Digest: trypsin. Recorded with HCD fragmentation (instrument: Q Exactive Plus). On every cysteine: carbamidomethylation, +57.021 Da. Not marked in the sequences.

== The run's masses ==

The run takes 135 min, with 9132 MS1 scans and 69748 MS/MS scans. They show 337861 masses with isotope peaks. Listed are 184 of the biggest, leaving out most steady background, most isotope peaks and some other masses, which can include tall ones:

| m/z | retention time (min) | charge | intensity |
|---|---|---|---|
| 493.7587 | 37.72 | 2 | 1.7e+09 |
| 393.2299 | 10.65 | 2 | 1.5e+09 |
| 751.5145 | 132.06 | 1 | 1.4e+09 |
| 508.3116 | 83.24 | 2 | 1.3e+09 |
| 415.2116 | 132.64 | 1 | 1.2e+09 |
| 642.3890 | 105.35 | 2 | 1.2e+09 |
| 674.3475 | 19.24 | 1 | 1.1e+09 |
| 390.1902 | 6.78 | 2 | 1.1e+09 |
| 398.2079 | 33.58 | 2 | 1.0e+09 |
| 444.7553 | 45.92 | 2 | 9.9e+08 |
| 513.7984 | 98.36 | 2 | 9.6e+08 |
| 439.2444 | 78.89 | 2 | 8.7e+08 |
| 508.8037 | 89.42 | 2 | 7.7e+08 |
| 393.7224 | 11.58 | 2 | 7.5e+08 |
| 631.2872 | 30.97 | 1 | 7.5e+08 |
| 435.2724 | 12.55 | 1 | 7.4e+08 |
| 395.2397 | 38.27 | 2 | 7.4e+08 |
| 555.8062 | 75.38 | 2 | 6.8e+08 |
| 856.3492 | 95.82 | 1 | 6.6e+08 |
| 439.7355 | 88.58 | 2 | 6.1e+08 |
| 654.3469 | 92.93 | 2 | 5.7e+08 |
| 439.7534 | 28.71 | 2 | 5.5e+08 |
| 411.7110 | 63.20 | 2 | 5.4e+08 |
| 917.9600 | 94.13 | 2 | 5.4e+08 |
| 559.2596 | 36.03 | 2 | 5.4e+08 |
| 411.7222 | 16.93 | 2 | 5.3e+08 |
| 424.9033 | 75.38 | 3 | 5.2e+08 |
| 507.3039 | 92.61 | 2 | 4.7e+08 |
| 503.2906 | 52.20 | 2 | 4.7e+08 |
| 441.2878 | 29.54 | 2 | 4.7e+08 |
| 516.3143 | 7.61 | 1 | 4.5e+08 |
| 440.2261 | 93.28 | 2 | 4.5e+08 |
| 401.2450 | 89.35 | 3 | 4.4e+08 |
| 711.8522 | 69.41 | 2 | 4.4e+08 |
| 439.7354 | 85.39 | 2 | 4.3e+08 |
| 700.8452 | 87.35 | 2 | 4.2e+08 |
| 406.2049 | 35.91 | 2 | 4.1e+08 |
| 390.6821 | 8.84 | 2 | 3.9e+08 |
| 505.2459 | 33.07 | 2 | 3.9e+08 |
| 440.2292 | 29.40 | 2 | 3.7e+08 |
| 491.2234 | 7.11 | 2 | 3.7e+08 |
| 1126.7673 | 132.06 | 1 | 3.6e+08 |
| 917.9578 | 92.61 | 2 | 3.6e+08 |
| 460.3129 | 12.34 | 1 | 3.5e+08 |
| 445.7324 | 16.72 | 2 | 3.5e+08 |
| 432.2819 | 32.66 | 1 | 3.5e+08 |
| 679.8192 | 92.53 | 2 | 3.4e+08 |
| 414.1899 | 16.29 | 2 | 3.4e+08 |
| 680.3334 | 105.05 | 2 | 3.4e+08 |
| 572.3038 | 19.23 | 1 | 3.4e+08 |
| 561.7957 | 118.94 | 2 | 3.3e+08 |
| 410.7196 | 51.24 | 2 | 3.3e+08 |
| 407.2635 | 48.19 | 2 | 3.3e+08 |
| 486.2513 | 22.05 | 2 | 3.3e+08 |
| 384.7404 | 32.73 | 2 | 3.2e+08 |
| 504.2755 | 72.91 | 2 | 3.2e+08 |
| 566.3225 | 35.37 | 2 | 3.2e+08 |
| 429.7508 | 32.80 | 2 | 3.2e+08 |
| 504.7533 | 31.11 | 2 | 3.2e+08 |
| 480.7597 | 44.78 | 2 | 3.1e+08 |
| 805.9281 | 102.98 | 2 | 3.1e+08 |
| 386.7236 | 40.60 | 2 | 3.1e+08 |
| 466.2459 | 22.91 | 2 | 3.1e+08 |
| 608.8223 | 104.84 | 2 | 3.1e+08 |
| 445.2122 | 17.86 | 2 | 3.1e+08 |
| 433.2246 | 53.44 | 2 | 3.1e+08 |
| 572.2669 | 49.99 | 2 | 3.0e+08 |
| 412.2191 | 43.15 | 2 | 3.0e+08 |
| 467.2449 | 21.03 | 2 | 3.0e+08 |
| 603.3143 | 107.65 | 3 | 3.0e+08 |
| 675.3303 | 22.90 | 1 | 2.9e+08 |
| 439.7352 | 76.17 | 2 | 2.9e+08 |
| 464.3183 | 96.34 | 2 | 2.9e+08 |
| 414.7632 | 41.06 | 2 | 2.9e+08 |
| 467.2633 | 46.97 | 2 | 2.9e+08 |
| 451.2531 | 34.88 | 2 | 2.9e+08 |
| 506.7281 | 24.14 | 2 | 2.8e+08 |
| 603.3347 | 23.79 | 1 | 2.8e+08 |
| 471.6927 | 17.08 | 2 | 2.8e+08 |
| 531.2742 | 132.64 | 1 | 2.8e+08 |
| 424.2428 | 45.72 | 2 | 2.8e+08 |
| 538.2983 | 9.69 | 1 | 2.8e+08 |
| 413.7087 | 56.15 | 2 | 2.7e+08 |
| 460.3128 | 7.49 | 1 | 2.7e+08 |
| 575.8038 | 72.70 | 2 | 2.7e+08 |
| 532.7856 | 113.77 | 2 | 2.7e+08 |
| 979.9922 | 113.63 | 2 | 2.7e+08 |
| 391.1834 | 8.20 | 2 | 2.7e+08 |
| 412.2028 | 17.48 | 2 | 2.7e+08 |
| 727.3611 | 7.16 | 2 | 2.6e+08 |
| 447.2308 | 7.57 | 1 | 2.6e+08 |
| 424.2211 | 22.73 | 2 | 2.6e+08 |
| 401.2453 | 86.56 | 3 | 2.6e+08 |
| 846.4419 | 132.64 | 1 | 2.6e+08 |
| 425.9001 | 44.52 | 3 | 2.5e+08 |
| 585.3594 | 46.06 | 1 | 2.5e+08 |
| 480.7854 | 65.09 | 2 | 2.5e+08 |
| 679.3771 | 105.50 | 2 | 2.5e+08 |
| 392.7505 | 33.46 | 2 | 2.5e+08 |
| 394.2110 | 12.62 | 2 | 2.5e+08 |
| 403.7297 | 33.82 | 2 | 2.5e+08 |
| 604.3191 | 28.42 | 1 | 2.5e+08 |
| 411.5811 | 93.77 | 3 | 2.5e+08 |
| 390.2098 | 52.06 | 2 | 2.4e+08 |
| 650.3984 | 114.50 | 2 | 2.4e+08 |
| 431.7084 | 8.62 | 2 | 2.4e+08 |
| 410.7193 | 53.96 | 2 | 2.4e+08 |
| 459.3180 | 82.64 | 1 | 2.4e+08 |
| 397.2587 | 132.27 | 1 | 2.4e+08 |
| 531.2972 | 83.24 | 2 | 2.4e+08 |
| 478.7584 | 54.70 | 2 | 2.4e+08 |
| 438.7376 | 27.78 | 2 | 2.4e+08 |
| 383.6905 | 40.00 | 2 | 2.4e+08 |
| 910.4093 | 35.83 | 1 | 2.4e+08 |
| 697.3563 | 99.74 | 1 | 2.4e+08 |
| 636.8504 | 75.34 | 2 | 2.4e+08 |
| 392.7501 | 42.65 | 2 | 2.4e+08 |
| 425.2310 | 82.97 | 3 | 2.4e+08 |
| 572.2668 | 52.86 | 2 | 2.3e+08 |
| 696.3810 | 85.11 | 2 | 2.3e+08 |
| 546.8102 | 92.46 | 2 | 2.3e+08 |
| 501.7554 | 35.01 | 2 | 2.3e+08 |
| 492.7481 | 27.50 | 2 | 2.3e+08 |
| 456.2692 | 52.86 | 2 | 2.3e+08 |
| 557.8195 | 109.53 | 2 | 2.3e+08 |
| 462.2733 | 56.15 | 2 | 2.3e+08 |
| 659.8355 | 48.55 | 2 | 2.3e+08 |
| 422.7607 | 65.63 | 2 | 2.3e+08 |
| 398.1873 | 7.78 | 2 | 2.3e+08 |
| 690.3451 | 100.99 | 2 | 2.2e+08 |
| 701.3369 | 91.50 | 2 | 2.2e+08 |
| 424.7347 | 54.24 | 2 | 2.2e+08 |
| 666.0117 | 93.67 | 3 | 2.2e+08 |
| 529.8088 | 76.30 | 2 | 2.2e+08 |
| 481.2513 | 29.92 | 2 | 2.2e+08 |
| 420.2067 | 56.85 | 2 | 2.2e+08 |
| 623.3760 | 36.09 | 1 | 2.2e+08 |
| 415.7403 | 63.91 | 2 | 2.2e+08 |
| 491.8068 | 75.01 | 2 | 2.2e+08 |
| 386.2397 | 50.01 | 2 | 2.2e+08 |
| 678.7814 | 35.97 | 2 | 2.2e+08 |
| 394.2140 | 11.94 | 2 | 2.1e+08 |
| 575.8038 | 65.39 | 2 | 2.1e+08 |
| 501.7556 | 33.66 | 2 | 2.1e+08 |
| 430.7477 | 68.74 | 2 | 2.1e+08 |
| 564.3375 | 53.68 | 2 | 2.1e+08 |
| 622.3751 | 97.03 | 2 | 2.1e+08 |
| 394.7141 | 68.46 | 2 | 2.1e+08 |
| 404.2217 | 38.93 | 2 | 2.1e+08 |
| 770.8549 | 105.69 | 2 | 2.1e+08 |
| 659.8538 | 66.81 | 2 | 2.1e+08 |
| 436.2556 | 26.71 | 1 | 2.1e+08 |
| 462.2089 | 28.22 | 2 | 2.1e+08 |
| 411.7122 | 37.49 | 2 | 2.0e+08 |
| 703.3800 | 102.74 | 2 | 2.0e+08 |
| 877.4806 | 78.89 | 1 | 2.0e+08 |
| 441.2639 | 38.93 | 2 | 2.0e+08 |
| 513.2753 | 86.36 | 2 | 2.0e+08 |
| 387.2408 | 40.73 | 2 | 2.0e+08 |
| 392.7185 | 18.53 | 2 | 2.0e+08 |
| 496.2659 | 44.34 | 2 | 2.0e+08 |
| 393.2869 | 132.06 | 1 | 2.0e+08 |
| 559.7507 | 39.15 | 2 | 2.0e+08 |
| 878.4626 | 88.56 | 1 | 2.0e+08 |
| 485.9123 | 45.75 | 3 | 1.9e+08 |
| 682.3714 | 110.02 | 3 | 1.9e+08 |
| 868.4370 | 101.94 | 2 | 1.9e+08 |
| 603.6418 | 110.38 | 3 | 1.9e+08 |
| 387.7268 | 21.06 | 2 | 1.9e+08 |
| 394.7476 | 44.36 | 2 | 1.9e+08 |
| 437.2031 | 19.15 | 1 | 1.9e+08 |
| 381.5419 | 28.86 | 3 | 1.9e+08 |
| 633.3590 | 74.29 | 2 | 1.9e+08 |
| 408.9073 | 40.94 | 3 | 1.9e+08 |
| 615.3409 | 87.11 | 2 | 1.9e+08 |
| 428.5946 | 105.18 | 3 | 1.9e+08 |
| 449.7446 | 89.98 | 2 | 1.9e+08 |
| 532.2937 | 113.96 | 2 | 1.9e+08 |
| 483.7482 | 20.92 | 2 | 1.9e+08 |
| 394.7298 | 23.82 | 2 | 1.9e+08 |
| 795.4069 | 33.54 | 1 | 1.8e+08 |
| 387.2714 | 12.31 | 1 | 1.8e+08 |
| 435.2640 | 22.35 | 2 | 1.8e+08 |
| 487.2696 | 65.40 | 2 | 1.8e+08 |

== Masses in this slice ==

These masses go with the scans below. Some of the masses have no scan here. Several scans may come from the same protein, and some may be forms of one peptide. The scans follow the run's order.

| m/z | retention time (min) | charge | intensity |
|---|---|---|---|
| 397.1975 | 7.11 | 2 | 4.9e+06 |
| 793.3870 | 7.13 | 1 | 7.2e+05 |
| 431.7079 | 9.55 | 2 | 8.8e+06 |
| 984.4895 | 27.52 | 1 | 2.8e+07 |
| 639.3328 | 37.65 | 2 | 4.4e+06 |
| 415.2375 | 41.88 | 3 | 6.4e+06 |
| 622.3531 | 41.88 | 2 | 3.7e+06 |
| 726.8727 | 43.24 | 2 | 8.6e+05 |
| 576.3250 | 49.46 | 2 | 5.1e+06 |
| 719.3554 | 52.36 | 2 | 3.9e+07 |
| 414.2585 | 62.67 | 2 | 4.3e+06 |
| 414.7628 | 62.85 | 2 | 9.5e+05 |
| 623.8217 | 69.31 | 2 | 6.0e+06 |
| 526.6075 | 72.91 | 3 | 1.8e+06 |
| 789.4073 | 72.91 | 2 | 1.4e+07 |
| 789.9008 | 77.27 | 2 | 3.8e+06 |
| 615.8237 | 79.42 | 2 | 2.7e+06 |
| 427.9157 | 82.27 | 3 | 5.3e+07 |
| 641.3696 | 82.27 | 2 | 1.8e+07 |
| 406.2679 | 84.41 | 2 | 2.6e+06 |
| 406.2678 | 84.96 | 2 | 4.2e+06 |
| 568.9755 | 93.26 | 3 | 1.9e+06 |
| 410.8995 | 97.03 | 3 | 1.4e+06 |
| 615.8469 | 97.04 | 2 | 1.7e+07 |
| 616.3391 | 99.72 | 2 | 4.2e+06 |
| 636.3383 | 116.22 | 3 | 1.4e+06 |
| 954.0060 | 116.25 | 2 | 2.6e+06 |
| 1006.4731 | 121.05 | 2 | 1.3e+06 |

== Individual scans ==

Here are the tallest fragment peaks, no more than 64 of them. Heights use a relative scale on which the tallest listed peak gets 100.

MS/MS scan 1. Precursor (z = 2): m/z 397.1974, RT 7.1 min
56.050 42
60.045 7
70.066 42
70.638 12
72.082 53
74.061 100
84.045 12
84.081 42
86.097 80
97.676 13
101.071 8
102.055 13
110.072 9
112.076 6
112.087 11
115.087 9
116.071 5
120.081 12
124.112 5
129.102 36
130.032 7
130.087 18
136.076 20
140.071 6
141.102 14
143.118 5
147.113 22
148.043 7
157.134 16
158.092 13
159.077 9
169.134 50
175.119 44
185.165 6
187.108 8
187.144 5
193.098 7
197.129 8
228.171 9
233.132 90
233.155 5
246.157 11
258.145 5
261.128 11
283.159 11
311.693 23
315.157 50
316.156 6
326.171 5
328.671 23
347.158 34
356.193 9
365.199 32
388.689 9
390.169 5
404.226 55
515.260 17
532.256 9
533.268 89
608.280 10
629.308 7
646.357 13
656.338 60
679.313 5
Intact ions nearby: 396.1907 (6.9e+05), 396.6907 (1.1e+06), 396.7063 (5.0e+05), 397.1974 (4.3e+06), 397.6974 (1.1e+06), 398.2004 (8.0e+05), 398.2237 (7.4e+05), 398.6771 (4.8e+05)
Peptide call: M(ox)LEGATR
Est. probability: 95%
Labelled peaks: 74.061 [immonium T], 84.045 [immonium E-H2O], 86.097 [immonium L/I], 102.055 [immonium E], 112.087 [immonium R-NH3], 158.092 [y1-NH3], 175.119 [y1], 197.129 [b2-CH4SO], 233.132 [a2], 261.128 [b2], 326.171 [b3-CH4SO], 365.199 [p-CH4SO 2+], 388.689 [p-NH3 2+], 390.169 [b3], 404.226 [y4], 515.260 [y5-H2O], 533.268 [y5], 646.357 [y6]

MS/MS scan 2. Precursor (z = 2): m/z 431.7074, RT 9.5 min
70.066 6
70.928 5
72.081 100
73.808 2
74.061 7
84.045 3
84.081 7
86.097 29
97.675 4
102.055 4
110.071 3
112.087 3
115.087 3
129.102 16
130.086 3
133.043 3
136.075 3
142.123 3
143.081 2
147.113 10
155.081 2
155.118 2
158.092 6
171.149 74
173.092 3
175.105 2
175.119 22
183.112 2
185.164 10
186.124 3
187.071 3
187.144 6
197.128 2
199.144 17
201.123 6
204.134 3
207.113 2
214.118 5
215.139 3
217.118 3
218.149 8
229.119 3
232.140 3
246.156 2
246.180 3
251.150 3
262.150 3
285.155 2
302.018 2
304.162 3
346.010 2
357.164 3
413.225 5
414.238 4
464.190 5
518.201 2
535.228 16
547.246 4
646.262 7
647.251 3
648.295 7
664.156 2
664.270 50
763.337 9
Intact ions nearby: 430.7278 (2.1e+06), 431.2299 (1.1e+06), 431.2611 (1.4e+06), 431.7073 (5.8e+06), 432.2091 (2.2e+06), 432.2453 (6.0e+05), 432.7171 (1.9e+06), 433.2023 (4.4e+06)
Peptide call: VVEACER
Est. probability: 98%
Labelled peaks: 72.081 [immonium V], 84.045 [immonium E-H2O], 102.055 [immonium E], 112.087 [immonium R-NH3], 133.043 [immonium C(cam)], 158.092 [y1-NH3], 171.149 [a2], 175.119 [y1], 199.144 [b2], 201.123 [internal VE-CO], 229.119 [internal VE], 304.162 [y2], 464.190 [y3], 518.201 [y4-NH3], 535.228 [y4], 646.262 [y5-H2O], 664.270 [y5], 763.337 [y6]

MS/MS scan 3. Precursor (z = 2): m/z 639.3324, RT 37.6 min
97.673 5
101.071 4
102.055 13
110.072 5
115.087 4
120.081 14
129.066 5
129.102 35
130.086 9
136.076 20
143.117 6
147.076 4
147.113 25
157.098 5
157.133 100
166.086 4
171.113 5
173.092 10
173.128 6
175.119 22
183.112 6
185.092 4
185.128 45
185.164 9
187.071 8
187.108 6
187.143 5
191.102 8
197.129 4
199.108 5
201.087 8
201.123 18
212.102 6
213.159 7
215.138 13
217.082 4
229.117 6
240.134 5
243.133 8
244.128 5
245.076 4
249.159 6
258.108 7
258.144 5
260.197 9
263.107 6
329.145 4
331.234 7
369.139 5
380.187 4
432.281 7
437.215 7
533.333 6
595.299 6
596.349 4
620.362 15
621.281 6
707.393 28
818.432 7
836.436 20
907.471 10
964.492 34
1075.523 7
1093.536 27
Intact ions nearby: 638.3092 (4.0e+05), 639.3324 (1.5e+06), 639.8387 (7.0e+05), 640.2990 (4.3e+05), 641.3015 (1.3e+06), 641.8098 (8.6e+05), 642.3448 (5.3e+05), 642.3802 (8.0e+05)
Peptide call: AIEGAESSTTALK
Est. probability: 99%
Labelled peaks: 101.071 [internal GA-CO], 102.055 [immonium E], 129.066 [internal GA], 129.102 [y1-H2O], 130.086 [y1-NH3], 147.113 [y1], 157.133 [a2], 173.092 [internal TA], 185.128 [b2], 187.071 [internal EG], 201.087 [internal AE], 215.138 [internal IE-CO], 217.082 [internal ES], 243.133 [internal IE], 258.108 [internal EGA], 260.197 [y2], 331.234 [y3], 432.281 [y4], 533.333 [y5], 595.299 [y12-NH3 2+], 620.362 [y6], 707.393 [y7], 818.432 [y8-H2O], 836.436 [y8], 907.471 [y9], 964.492 [y10], 1075.523 [y11-H2O], 1093.536 [y11]

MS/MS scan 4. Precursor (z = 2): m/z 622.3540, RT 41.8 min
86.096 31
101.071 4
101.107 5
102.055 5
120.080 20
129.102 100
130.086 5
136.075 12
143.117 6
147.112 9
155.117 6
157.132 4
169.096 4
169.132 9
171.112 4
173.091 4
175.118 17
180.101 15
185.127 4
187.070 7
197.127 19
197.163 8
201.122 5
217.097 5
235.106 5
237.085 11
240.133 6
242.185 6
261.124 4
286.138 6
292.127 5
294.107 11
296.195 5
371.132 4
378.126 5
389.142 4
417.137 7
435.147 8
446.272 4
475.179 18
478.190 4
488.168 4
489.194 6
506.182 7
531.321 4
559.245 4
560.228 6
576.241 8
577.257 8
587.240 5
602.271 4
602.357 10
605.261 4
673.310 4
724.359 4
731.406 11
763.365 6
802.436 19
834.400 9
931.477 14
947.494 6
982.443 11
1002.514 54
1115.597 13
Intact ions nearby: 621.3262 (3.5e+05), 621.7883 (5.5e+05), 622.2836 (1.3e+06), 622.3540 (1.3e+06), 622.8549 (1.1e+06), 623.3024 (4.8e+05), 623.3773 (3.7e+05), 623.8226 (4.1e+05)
Peptide call: KIAEAEAALTAR
Est. probability: 99%
Labelled peaks: 86.096 [immonium L/I], 101.107 [a1], 102.055 [immonium E], 175.118 [y1], 242.185 [b2], 296.195 [b3-NH3], 531.321 [y5], 602.357 [y6], 731.406 [y7], 802.436 [y8], 931.477 [y9], 1002.514 [y10], 1115.597 [y11]

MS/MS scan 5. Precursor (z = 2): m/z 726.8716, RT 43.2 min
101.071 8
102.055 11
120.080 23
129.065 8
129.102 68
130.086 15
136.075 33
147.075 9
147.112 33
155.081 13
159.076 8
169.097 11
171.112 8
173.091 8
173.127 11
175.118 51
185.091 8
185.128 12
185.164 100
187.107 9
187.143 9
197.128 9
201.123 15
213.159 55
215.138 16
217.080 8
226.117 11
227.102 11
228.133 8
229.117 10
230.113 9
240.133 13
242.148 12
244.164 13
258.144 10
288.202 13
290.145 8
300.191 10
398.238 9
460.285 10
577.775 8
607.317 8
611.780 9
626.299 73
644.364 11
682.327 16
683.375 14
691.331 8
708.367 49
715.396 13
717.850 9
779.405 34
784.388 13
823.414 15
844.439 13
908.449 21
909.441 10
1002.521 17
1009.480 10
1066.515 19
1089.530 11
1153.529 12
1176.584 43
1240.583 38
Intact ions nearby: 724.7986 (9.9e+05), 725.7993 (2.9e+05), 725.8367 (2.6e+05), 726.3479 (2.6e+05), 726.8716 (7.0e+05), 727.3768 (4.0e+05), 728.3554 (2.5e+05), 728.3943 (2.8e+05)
Peptide call: LVSSGTEATM(ox)TAIR
Est. probability: 99%
Labelled peaks: 102.055 [immonium E], 175.118 [y1], 185.164 [a2], 213.159 [b2], 288.202 [y2], 300.191 [b3], 460.285 [y4], 607.317 [y5], 611.780 [y12-H2O 2+], 708.367 [y6], 779.405 [y7], 908.449 [y8], 1002.521 [y10-CH4SO], 1066.515 [y10], 1176.584 [y12-CH4SO], 1240.583 [y12]

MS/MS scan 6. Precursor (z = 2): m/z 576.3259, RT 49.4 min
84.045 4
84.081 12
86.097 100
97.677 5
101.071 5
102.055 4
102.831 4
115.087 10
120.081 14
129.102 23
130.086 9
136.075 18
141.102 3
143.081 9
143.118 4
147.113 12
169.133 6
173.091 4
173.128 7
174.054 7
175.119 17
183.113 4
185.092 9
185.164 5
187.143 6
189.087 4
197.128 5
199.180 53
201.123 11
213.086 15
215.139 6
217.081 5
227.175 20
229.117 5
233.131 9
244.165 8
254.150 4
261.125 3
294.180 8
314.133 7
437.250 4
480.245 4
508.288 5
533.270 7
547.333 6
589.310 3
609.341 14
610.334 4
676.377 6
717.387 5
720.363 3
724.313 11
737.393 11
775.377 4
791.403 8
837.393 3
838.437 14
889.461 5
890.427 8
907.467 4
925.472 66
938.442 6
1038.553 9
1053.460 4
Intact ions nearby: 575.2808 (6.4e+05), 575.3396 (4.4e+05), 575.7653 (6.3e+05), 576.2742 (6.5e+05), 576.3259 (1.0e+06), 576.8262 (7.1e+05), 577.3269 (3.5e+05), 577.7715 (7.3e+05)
Peptide call: ILSTQTAYVR
Est. probability: 99%
Labelled peaks: 84.045 [immonium Q-NH3], 86.097 [immonium L/I], 101.071 [immonium Q], 136.075 [immonium Y], 173.091 [internal TA], 173.128 [internal LS-CO], 175.119 [y1], 183.113 [internal LS-H2O], 189.087 [internal ST], 199.180 [a2], 201.123 [internal LS], 227.175 [b2], 437.250 [y3], 508.288 [y4], 609.341 [y5], 720.363 [y6-NH3], 737.393 [y6], 838.437 [y7], 907.467 [y8-H2O], 925.472 [y8], 1038.553 [y9]

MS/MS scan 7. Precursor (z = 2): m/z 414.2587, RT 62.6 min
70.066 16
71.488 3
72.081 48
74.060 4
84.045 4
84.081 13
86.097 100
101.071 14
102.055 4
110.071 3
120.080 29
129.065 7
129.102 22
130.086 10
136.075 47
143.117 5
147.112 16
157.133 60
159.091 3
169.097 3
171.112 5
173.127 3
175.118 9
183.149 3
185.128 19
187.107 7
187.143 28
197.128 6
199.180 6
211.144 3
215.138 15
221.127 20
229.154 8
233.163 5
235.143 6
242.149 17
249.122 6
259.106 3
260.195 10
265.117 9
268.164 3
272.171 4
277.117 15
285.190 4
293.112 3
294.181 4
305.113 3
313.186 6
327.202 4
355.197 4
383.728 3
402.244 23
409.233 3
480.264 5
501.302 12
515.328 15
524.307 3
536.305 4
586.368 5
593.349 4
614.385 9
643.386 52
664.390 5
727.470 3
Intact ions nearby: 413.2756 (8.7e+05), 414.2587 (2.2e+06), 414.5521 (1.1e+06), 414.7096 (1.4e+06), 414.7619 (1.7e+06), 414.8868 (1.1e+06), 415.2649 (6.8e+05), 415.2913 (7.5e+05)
Peptide call: ALGALGIGR
Est. probability: 70%
Labelled peaks: 86.097 [immonium L/I], 157.133 [a2], 175.118 [y1], 185.128 [b2], 242.149 [b3], 285.190 [a4], 313.186 [b4], 402.244 [y4], 515.328 [y5], 586.368 [y6], 643.386 [y7]

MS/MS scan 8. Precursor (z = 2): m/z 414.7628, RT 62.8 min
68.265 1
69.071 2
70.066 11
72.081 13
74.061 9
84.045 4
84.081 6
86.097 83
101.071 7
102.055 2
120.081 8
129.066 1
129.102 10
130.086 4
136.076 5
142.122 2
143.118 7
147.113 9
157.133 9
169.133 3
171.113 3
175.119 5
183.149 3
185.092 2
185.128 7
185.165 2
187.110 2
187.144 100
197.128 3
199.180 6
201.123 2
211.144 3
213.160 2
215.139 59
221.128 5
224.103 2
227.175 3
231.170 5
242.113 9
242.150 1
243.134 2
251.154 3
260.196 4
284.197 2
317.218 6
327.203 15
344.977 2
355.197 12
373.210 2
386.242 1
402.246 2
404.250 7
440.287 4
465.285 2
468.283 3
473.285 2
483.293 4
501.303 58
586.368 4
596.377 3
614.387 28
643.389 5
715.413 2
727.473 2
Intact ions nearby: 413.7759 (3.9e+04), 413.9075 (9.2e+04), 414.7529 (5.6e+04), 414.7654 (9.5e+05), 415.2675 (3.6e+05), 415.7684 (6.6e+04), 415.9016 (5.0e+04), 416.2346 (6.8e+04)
Peptide call: TLLPLSGK
Est. probability: 85%
Labelled peaks: 70.066 [immonium P], 74.061 [a1], 84.081 [immonium K-NH3], 86.097 [immonium L/I], 129.102 [y1-H2O], 130.086 [y1-NH3], 147.113 [y1], 183.149 [internal LP-CO], 187.110 [y2-NH3], 187.144 [a2], 197.128 [b2-H2O], 199.180 [internal LL-CO], 201.123 [internal LS], 211.144 [internal LP], 215.139 [b2], 227.175 [internal LL], 242.150 [y5-H2O 2+], 251.154 [y5 2+], 355.197 [internal PLSG], 386.242 [y4-H2O], 404.250 [y4], 483.293 [y5-H2O], 501.303 [y5], 596.377 [y6-H2O], 614.387 [y6], 727.473 [y7]

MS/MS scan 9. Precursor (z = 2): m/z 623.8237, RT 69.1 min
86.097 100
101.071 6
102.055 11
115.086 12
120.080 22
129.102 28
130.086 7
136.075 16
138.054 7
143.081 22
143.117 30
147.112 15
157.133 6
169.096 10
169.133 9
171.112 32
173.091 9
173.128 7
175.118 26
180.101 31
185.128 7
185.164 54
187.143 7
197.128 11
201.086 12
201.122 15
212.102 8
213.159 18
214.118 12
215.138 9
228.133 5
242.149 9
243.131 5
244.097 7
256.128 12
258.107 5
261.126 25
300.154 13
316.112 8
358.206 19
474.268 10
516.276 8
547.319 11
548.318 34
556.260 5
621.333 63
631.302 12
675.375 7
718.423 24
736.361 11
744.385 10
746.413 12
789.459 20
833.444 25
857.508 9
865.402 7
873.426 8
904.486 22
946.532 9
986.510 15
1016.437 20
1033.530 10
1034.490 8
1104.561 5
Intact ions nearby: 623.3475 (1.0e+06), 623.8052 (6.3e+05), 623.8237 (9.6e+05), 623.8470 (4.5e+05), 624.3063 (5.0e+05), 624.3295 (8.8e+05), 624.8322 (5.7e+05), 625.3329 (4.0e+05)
Peptide call: LM(ox)IELDGTPNK
Est. probability: 95%
Labelled peaks: 86.097 [immonium L/I], 102.055 [immonium E], 129.102 [y1-H2O], 130.086 [y1-NH3], 147.112 [y1], 197.128 [b2-CH4SO], 256.128 [internal GTP], 261.126 [b2], 358.206 [y3], 516.276 [y5], 631.302 [y6], 744.385 [y7], 873.426 [y8], 986.510 [y9]

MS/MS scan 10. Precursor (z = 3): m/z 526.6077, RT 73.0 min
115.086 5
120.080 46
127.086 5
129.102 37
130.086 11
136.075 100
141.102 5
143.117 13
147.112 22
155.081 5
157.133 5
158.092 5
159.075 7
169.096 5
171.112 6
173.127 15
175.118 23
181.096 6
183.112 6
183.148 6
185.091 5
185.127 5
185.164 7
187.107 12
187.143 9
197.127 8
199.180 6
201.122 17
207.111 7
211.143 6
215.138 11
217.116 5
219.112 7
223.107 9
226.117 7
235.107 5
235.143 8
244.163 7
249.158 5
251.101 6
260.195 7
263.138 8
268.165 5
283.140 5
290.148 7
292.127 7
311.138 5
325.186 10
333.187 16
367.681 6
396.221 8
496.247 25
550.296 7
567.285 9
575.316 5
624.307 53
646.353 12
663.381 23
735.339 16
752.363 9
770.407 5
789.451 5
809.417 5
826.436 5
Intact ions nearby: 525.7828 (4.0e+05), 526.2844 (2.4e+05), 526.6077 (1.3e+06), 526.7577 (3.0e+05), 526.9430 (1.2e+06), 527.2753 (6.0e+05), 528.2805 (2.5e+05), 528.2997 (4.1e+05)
Peptide call: APLNPGLYQGAYSAR
Est. probability: 99%
Labelled peaks: 127.086 [internal PG-CO], 136.075 [immonium Y], 141.102 [a2], 143.117 [internal GL-CO], 155.081 [internal PG], 158.092 [y1-NH3], 159.075 [internal SA], 169.096 [b2], 171.112 [internal GL], 175.118 [y1], 183.148 [internal PL-CO], 207.111 [internal AY-CO], 211.143 [internal PL], 223.107 [internal YS-CO], 235.107 [internal AY], 251.101 [internal YS], 268.165 [internal PGL], 292.127 [internal YQ], 325.186 [internal PLN], 333.187 [y3], 367.681 [y7-H2O 2+], 396.221 [b4], 496.247 [y4], 550.296 [b6], 567.285 [y5], 624.307 [y6], 646.353 [b7-NH3], 663.381 [b7], 735.339 [y7-NH3], 752.363 [y7], 809.417 [b8-NH3], 826.436 [b8]

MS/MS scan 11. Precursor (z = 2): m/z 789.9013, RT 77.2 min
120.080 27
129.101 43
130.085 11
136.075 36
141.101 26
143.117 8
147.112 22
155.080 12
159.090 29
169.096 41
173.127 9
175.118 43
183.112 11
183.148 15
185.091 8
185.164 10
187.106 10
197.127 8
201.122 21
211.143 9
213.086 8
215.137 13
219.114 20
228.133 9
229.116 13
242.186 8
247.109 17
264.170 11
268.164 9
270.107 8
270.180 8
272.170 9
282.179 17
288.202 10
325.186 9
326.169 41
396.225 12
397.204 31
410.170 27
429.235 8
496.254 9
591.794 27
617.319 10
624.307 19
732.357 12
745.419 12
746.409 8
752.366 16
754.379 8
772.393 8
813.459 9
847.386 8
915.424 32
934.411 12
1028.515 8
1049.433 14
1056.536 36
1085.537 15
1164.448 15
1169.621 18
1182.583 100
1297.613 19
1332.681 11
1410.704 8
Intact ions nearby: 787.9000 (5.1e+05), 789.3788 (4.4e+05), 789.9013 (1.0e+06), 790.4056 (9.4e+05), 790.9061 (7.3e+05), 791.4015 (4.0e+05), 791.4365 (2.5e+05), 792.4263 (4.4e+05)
Against scan 10, the neutral mass is about 0.99 Da heavier. The peaks in common include that scan's b2, y1, y4, y6 and y7. Moved by the same mass: that scan's b4 to 397.204.
Peptide call: APLN(deam)PGLYQGAYSAR
Est. probability: 99%
Labelled peaks: 136.075 [immonium Y], 141.101 [a2], 155.080 [internal PG], 169.096 [b2], 175.118 [y1], 183.148 [internal PL-CO], 185.091 [internal N(deam)P-CO], 201.122 [internal LN(deam)-CO], 211.143 [internal PL], 213.086 [internal N(deam)P], 229.116 [internal LN(deam)], 264.170 [b3-H2O], 268.164 [internal PGL], 270.107 [internal N(deam)PG], 282.179 [b3], 326.169 [internal PLN(deam)], 397.204 [b4], 496.254 [y4], 591.794 [y11 2+], 624.307 [y6], 752.366 [y7], 754.379 [y14 2+], 915.424 [y8], 1028.515 [y9], 1085.537 [y10], 1182.583 [y11], 1297.613 [y12], 1410.704 [y13]

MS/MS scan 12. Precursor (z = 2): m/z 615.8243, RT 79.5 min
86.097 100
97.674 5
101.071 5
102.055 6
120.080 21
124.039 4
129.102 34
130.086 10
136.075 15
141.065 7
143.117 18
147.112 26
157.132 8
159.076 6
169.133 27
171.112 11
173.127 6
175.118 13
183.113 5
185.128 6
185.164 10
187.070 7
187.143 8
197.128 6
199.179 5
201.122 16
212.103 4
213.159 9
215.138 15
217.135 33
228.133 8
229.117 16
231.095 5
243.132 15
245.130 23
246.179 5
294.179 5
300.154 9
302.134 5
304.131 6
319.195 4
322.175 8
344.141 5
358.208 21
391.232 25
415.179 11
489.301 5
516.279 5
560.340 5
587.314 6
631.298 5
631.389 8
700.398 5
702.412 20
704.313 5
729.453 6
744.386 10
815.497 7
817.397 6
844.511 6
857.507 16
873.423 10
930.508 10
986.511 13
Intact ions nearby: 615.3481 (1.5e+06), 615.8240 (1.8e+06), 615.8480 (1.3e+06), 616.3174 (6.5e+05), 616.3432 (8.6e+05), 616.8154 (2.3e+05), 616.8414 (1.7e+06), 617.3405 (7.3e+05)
Relative to scan 9, the neutral mass is about 16.00 Da lighter. Shared peaks include scan 9's y1, y3, y5, y6, y7 and y9. Shifted by that mass: scan 9's b2 to 245.130.
Peptide call: LMIELDGTPNK
Est. probability: 99%
Labelled peaks: 86.097 [immonium L/I], 102.055 [immonium E], 129.102 [y1-H2O], 130.086 [y1-NH3], 147.112 [y1], 217.135 [a2], 245.130 [b2], 358.208 [y3], 415.179 [internal ELDG], 516.279 [y5], 631.298 [y6], 744.386 [y7], 873.423 [b8], 986.511 [y9]

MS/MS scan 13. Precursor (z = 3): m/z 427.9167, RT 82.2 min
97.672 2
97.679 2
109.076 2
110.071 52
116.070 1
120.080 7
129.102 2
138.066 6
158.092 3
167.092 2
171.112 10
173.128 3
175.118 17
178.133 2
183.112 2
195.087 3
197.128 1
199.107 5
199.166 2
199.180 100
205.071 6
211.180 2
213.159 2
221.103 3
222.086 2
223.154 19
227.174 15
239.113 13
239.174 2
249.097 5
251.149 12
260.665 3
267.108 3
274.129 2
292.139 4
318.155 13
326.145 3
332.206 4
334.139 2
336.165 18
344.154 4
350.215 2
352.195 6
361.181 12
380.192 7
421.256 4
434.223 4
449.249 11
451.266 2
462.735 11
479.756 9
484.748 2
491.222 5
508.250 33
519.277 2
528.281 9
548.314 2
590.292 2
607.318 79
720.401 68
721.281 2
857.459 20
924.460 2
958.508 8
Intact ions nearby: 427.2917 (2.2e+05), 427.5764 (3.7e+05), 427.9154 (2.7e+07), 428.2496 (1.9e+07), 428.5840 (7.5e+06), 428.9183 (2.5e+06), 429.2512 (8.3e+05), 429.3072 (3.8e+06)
Peptide call: LIPTHIVFGER
Est. probability: 99%
Labelled peaks: 110.071 [immonium H], 120.080 [immonium F], 158.092 [y1-NH3], 171.112 [internal PT-CO], 175.118 [y1], 199.107 [internal PT], 199.180 [a2], 213.159 [internal IV], 221.103 [internal TH-H2O], 223.154 [internal HI-CO], 227.174 [b2], 239.113 [internal TH], 251.149 [internal HI], 318.155 [internal PTH-H2O], 334.139 [internal FGE], 336.165 [internal PTH], 344.154 [y3-NH3], 350.215 [internal HIV], 352.195 [y6-NH3 2+], 361.181 [y3], 449.249 [internal IPTH], 451.266 [internal THIV], 479.756 [y8 2+], 491.222 [y4-NH3], 508.250 [y4], 519.277 [y9-H2O 2+], 528.281 [y9 2+], 548.314 [internal PTHIV], 590.292 [y5-NH3], 607.318 [y5], 720.401 [y6], 857.459 [y7], 958.508 [y8]

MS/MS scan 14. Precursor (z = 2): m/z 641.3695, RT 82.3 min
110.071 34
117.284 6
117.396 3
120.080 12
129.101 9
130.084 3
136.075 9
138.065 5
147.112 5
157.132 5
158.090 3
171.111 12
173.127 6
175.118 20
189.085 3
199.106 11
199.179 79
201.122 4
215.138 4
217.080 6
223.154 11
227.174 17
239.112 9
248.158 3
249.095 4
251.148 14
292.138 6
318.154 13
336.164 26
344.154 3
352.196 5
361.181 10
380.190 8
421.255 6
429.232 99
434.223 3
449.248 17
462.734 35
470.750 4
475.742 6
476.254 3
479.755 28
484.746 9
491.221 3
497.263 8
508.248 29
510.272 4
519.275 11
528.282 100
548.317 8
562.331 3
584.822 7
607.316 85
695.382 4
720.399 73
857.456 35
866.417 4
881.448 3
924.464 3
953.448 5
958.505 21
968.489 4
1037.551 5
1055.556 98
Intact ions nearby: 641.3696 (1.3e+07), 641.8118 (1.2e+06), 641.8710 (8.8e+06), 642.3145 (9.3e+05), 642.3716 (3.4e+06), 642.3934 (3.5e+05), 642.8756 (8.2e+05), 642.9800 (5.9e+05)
The same neutral mass as scan 13, at another charge and at about the same time. Recurring here: scan 13's y3, y4, y5, y6, y7, y8, y8 2+ and y9 2+.
Peptide call: LIPTHIVFGER
Est. probability: 99%
Labelled peaks: 110.071 [immonium H], 120.080 [immonium F], 158.090 [y1-NH3], 171.111 [internal PT-CO], 175.118 [y1], 199.106 [internal PT], 199.179 [a2], 223.154 [internal HI-CO], 227.174 [b2], 239.112 [internal TH], 251.148 [internal HI], 318.154 [internal PTH-H2O], 336.164 [internal PTH], 344.154 [y3-NH3], 352.196 [internal THI], 361.181 [y3], 429.232 [y7 2+], 449.248 [internal IPTH], 470.750 [y8-H2O 2+], 479.755 [y8 2+], 491.221 [y4-NH3], 508.248 [y4], 519.275 [y9-H2O 2+], 528.282 [y9 2+], 548.317 [internal PTHIV], 562.331 [b5], 584.822 [y10 2+], 607.316 [y5], 695.382 [internal PTHIVF], 720.399 [y6], 857.456 [y7], 958.505 [y8], 1037.551 [y9-H2O], 1055.556 [y9]

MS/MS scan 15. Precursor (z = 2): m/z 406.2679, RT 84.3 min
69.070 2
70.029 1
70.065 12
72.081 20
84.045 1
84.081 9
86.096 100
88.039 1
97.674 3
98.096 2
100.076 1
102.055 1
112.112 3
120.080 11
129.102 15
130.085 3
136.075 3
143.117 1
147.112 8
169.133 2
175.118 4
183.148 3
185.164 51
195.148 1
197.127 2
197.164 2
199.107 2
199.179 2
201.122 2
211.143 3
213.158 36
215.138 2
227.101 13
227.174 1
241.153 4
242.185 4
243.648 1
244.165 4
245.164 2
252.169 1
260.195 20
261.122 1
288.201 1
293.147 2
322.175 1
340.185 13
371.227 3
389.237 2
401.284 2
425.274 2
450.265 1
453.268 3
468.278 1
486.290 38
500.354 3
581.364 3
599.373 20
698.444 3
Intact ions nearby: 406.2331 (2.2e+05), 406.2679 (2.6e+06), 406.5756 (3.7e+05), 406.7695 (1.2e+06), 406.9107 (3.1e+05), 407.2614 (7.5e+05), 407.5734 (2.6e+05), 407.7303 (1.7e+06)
Peptide call: LVIEIPK
Est. probability: 90%
Labelled peaks: 70.065 [immonium P], 72.081 [immonium V], 84.045 [immonium E-H2O], 84.081 [immonium K-NH3], 86.096 [immonium L/I], 102.055 [immonium E], 129.102 [y1-H2O], 130.085 [y1-NH3], 147.112 [y1], 183.148 [internal IP-CO], 185.164 [a2], 195.148 [b2-H2O], 211.143 [internal IP], 213.158 [b2], 243.648 [y4 2+], 244.165 [y2], 322.175 [internal EIP-H2O], 340.185 [internal EIP], 453.268 [internal IEIP], 468.278 [y4-H2O], 486.290 [y4], 581.364 [y5-H2O], 599.373 [y5], 698.444 [y6]

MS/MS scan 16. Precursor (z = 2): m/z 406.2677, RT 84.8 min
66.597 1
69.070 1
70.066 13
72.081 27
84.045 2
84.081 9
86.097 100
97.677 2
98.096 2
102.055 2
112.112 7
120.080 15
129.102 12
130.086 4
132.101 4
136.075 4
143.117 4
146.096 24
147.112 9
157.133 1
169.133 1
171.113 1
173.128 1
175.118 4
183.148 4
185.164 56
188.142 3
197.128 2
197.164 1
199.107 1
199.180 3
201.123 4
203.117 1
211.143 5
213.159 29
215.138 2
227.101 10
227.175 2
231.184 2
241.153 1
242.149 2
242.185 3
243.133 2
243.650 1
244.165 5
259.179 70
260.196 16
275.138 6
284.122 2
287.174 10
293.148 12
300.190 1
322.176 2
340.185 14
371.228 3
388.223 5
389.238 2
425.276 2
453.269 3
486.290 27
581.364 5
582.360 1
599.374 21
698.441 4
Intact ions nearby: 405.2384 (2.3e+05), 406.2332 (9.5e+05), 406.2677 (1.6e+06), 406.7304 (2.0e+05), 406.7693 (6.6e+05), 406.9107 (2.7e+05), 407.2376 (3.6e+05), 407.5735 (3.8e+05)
The same precursor as scan 15. Recurring here: that scan's b2, y1, y2, y4, y4 2+, y5 and y6.
Peptide call: LVIEIPK
Est. probability: 90%
Labelled peaks: 70.066 [immonium P], 72.081 [immonium V], 84.045 [immonium E-H2O], 84.081 [immonium K-NH3], 86.097 [immonium L/I], 102.055 [immonium E], 129.102 [y1-H2O], 130.086 [y1-NH3], 147.112 [y1], 183.148 [internal IP-CO], 185.164 [a2], 211.143 [internal IP], 213.159 [b2], 215.138 [internal IE-CO], 243.133 [internal IE], 243.650 [y4 2+], 244.165 [y2], 300.190 [y5 2+], 322.176 [internal EIP-H2O], 340.185 [internal EIP], 453.269 [internal IEIP], 486.290 [y4], 581.364 [y5-H2O], 599.374 [y5], 698.441 [y6]

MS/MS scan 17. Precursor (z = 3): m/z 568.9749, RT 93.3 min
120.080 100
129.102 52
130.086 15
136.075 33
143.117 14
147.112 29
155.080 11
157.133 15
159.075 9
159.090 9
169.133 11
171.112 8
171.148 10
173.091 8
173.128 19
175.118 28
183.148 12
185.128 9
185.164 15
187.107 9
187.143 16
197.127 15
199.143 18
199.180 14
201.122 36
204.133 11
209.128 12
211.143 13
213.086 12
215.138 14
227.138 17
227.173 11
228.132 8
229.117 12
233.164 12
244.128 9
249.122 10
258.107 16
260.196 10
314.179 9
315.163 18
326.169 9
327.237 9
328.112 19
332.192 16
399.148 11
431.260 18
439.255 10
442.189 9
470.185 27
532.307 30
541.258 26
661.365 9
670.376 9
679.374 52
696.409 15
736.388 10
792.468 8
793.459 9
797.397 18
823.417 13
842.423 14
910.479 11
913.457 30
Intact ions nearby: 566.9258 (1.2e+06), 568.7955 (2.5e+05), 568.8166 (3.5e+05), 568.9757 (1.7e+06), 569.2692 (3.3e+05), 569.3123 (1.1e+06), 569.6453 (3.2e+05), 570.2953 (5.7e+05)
Peptide call: KDLLEAN(deam)GAIFTVQGK
Est. probability: 95%
Labelled peaks: 120.080 [immonium F], 129.102 [y1-H2O], 130.086 [y1-NH3], 147.112 [y1], 187.107 [y2-NH3], 204.133 [y2], 227.138 [b4-NH3 2+], 244.128 [b2], 314.179 [y3-H2O], 315.163 [y3-NH3], 332.192 [y3], 431.260 [y4], 532.307 [y5], 661.365 [y6-H2O], 670.376 [b6], 679.374 [y6], 842.423 [b8], 913.457 [b9]

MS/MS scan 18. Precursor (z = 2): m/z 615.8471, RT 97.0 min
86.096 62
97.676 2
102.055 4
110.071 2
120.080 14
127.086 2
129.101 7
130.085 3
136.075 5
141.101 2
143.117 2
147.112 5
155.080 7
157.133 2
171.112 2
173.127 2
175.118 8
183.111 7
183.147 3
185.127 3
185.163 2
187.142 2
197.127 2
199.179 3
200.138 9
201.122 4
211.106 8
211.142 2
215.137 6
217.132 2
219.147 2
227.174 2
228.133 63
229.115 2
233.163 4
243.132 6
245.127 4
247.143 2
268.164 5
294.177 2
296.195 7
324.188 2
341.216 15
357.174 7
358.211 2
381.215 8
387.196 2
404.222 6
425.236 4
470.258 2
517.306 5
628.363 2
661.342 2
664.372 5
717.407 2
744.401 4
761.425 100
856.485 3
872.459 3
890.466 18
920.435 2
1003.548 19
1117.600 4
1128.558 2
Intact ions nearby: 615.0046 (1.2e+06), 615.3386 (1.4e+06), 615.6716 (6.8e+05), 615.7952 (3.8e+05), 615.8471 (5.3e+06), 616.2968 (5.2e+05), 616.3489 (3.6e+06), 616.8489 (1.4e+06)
Peptide call: INLEPFITQR
Est. probability: 99%
Labelled peaks: 86.096 [immonium L/I], 102.055 [immonium E], 120.080 [immonium F], 175.118 [y1], 187.142 [internal IT-CO], 197.127 [internal IT-H2O], 200.138 [a2], 211.106 [b2-NH3], 215.137 [internal IT], 217.132 [internal PF-CO], 228.133 [b2], 243.132 [internal LE], 245.127 [internal PF], 324.188 [b3-NH3], 341.216 [b3], 357.174 [internal NLE], 358.211 [internal PFI], 381.215 [y6 2+], 387.196 [y3-NH3], 404.222 [y3], 470.258 [b4], 517.306 [y4], 664.372 [y5], 744.401 [y6-NH3], 761.425 [y6], 872.459 [y7-H2O], 890.466 [y7], 1003.548 [y8], 1117.600 [y9]

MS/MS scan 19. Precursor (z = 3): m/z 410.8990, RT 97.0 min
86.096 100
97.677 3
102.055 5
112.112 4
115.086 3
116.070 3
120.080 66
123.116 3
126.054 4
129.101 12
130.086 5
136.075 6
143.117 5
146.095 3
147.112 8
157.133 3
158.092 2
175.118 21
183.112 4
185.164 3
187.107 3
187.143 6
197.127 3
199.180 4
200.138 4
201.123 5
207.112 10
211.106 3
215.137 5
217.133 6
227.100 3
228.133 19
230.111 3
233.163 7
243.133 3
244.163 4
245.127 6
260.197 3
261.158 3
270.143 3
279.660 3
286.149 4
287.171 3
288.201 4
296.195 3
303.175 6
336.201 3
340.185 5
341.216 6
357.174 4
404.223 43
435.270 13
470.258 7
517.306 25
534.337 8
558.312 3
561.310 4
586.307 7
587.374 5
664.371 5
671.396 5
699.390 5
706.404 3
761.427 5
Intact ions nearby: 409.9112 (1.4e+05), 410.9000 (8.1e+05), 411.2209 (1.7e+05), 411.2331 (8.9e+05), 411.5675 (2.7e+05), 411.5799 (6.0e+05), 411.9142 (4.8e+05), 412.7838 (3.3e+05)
The same neutral mass as scan 18, in a different charge state and at about the same time. Shared peaks include scan 18's b2, b3, b4, y1, y3, y4, y5 and y6.
Peptide call: INLEPFITQR
Est. probability: 99%
Labelled peaks: 86.096 [immonium L/I], 102.055 [immonium E], 120.080 [immonium F], 158.092 [y1-NH3], 175.118 [y1], 187.143 [internal IT-CO], 197.127 [internal IT-H2O], 200.138 [a2], 211.106 [b2-NH3], 215.137 [internal IT], 217.133 [internal PF-CO], 227.100 [internal EP], 228.133 [b2], 230.111 [internal TQ], 233.163 [internal FI-CO], 243.133 [internal LE], 245.127 [internal PF], 261.158 [internal FI], 286.149 [y2-NH3], 303.175 [y2], 340.185 [internal LEP], 341.216 [b3], 357.174 [internal NLE], 404.223 [y3], 470.258 [b4], 517.306 [y4], 664.371 [y5], 761.427 [y6]
Probably mixed in: ANRPFLVFIR [z=3] - 288.201 [y2], 435.270 [y3], 534.337 [y4], 586.307 [b5], 699.390 [b6]

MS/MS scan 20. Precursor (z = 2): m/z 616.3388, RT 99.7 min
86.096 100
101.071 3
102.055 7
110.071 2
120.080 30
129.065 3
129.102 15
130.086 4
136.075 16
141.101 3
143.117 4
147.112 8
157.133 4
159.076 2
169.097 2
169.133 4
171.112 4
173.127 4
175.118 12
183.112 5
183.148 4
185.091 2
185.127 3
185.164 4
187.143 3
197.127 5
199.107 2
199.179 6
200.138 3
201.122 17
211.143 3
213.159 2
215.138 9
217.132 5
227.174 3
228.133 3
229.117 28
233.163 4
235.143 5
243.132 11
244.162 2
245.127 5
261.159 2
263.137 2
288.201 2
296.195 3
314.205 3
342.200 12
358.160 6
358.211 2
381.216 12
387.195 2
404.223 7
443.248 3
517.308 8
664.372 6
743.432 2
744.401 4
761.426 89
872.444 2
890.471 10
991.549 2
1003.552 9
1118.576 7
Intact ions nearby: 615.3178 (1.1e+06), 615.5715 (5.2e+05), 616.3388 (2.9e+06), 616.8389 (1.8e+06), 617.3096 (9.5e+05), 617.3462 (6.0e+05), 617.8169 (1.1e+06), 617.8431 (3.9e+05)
Against scan 18, the neutral mass is about 0.98 Da heavier. Recurring here: that scan's y1, y3, y4, y5, y6, y6 2+, y7 and y8. Moved by the same mass: scan 18's b2 to 229.117, b3 to 342.200, y9 to 1118.576.
Peptide call: IN(deam)LEPFITQR
Est. probability: 99%
Labelled peaks: 86.096 [immonium L/I], 101.071 [immonium Q], 102.055 [immonium E], 120.080 [immonium F], 175.118 [y1], 187.143 [internal IT-CO], 197.127 [internal IT-H2O], 201.122 [a2], 215.138 [internal IT], 217.132 [internal PF-CO], 229.117 [b2], 233.163 [internal FI-CO], 243.132 [internal LE], 245.127 [internal PF], 261.159 [internal FI], 314.205 [a3], 342.200 [b3], 358.160 [internal N(deam)LE], 358.211 [internal PFI], 381.216 [y6 2+], 387.195 [y3-NH3], 404.223 [y3], 517.308 [y4], 664.372 [y5], 744.401 [y6-NH3], 761.426 [y6], 890.471 [y7], 1003.552 [y8], 1118.576 [y9]

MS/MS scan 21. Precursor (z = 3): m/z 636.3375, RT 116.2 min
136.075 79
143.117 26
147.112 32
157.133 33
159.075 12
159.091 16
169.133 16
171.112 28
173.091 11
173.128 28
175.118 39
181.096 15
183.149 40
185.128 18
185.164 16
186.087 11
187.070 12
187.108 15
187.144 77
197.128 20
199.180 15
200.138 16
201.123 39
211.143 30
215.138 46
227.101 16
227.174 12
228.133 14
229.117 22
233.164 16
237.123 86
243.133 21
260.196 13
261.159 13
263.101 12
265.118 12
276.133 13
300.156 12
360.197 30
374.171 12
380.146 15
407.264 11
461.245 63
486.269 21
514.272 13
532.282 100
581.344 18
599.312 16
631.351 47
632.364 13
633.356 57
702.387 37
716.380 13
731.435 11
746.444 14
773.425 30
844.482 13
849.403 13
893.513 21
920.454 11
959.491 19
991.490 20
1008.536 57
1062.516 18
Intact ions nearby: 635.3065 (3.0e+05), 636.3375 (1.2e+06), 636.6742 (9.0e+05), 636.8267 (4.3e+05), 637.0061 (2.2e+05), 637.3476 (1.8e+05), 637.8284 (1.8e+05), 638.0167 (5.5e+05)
Peptide call: TLPIFQFTN(deam)AAAVATGAGR
Est. probability: 85%
Runners-up: TLPIFQ(deam)FTNAAAVATGAGR, probability 10%
Too few site-determining ions to place the modification firmly.
Labelled peaks, taking the likeliest candidate: 175.118 [y1], 186.087 [internal GAG], 187.144 [a2], 197.128 [b2-H2O], 215.138 [b2], 360.197 [y4], 407.264 [b4-H2O], 461.245 [y5], 486.269 [internal PIFQ], 514.272 [y6-H2O], 532.282 [y6], 631.351 [y7], 702.387 [y8], 773.425 [y9], 959.491 [y11]

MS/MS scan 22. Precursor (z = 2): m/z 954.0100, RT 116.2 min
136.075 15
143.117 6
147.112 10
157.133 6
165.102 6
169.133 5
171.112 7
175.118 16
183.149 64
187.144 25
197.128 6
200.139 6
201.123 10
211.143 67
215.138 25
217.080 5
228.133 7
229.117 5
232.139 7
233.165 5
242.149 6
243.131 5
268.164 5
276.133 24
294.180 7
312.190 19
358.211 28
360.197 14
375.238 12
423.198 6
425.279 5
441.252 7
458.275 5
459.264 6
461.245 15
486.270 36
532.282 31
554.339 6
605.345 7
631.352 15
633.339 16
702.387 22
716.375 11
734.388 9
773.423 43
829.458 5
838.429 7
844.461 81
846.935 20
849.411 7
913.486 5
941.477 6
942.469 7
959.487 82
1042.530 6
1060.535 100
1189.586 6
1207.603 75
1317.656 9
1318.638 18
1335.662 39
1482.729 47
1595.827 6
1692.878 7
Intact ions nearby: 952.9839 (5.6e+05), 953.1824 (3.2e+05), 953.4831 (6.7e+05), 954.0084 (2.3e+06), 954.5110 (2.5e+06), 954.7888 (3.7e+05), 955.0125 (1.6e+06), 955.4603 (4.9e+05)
Same neutral mass as scan 21, in a different charge state and at about the same time. Shared peaks include that scan's y1, y4, y5, y6, y7, y8, y9 and y11.
Peptide call: TLPIFQFTN(deam)AAAVATGAGR
Est. probability: 99%
Labelled peaks: 143.117 [internal AV-CO], 171.112 [internal AV], 175.118 [y1], 183.149 [internal LP-CO], 187.144 [a2], 197.128 [b2-H2O], 211.143 [internal LP], 215.138 [b2], 217.080 [internal TN(deam)], 232.139 [y2], 242.149 [internal AAV], 276.133 [internal FQ], 294.180 [b3-H2O], 312.190 [b3], 358.211 [internal PIF], 360.197 [y4], 423.198 [internal FQF], 425.279 [b4], 461.245 [y5], 486.270 [internal PIFQ], 532.282 [y6], 631.352 [y7], 633.339 [internal PIFQF], 702.387 [y8], 734.388 [internal PIFQFT], 773.423 [y9], 829.458 [b7-H2O], 838.429 [y17-NH3 2+], 844.461 [y10], 846.935 [y17 2+], 941.477 [y11-H2O], 942.469 [y11-NH3], 959.487 [y11], 1042.530 [y12-H2O], 1060.535 [y12], 1189.586 [y13-H2O], 1207.603 [y13], 1317.656 [y14-H2O], 1318.638 [y14-NH3], 1335.662 [y14], 1482.729 [y15], 1692.878 [y17]

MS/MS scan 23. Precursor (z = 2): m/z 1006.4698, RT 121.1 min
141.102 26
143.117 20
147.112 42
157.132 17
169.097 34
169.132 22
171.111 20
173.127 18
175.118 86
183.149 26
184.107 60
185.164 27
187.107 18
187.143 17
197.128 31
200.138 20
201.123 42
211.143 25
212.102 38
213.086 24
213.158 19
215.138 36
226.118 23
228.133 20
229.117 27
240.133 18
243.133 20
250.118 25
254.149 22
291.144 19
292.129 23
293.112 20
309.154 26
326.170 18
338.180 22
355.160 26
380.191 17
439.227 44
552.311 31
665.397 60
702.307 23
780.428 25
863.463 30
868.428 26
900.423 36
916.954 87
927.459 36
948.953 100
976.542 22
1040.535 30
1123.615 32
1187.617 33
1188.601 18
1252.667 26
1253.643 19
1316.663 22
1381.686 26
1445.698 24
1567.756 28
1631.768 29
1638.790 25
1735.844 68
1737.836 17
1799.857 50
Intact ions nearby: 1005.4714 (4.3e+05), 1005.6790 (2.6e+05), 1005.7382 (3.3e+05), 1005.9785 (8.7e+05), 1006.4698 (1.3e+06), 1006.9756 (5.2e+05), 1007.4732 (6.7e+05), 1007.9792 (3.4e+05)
Peptide call: NPPAGEEEFLM(ox)DLLTYR with an M+1 precursor
Est. probability: 85%
Labelled peaks: 141.102 [internal PA-CO], 169.097 [internal PA], 175.118 [y1], 184.107 [a2], 187.143 [internal LT-CO], 197.128 [internal LT-H2O], 201.123 [internal DL-CO], 212.102 [b2], 215.138 [internal LT], 226.118 [internal PAG], 229.117 [internal DL], 291.144 [b3-H2O], 292.129 [b3-NH3], 309.154 [b3], 338.180 [y2], 355.160 [internal PAGE], 380.191 [b4], 439.227 [y3], 552.311 [y4], 665.397 [y5], 780.428 [y6], 863.463 [y7-CH4SO], 868.428 [y15-CH4SO 2+], 900.423 [y15 2+], 916.954 [y16-CH4SO 2+], 927.459 [y7], 948.953 [y16 2+], 976.542 [y8-CH4SO], 1040.535 [y8], 1123.615 [y9-CH4SO], 1187.617 [y9], 1316.663 [y10], 1381.686 [y11-CH4SO], 1445.698 [y11], 1567.756 [y13-CH4SO], 1631.768 [y13], 1638.790 [y14-CH4SO], 1735.844 [y15-CH4SO], 1799.857 [y15]

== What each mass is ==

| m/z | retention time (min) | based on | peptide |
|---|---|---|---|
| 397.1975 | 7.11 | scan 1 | M(ox)LEGATR |
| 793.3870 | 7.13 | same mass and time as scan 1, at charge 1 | M(ox)LEGATR |
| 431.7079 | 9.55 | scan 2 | VVEACER |
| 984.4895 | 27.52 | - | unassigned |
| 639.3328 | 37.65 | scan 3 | AIEGAESSTTALK |
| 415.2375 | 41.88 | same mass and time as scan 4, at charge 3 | KIAEAEAALTAR |
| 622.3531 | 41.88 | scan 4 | KIAEAEAALTAR |
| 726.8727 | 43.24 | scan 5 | LVSSGTEATM(ox)TAIR |
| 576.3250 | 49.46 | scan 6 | ILSTQTAYVR |
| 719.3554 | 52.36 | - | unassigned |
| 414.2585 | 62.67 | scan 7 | ALGALGIGR (uncertain) |
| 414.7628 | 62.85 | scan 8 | TLLPLSGK |
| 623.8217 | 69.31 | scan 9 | LM(ox)IELDGTPNK |
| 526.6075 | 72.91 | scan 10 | APLNPGLYQGAYSAR |
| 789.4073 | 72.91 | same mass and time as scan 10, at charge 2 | APLNPGLYQGAYSAR |
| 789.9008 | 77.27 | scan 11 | APLN(deam)PGLYQGAYSAR |
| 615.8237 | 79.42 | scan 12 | LMIELDGTPNK |
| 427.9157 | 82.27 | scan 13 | LIPTHIVFGER |
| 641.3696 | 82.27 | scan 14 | LIPTHIVFGER |
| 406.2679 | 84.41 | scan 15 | LVIEIPK |
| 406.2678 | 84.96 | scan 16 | LVIEIPK |
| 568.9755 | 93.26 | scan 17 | KDLLEAN(deam)GAIFTVQGK |
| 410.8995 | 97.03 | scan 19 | INLEPFITQR |
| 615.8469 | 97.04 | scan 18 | INLEPFITQR |
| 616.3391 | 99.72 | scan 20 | IN(deam)LEPFITQR |
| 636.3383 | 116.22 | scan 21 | TLPIFQFTN(deam)AAAVATGAGR (site uncertain) |
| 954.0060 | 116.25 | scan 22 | TLPIFQFTN(deam)AAAVATGAGR |
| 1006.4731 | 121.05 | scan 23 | NPPAGEEEFLM(ox)DLLTYR with an M+1 precursor |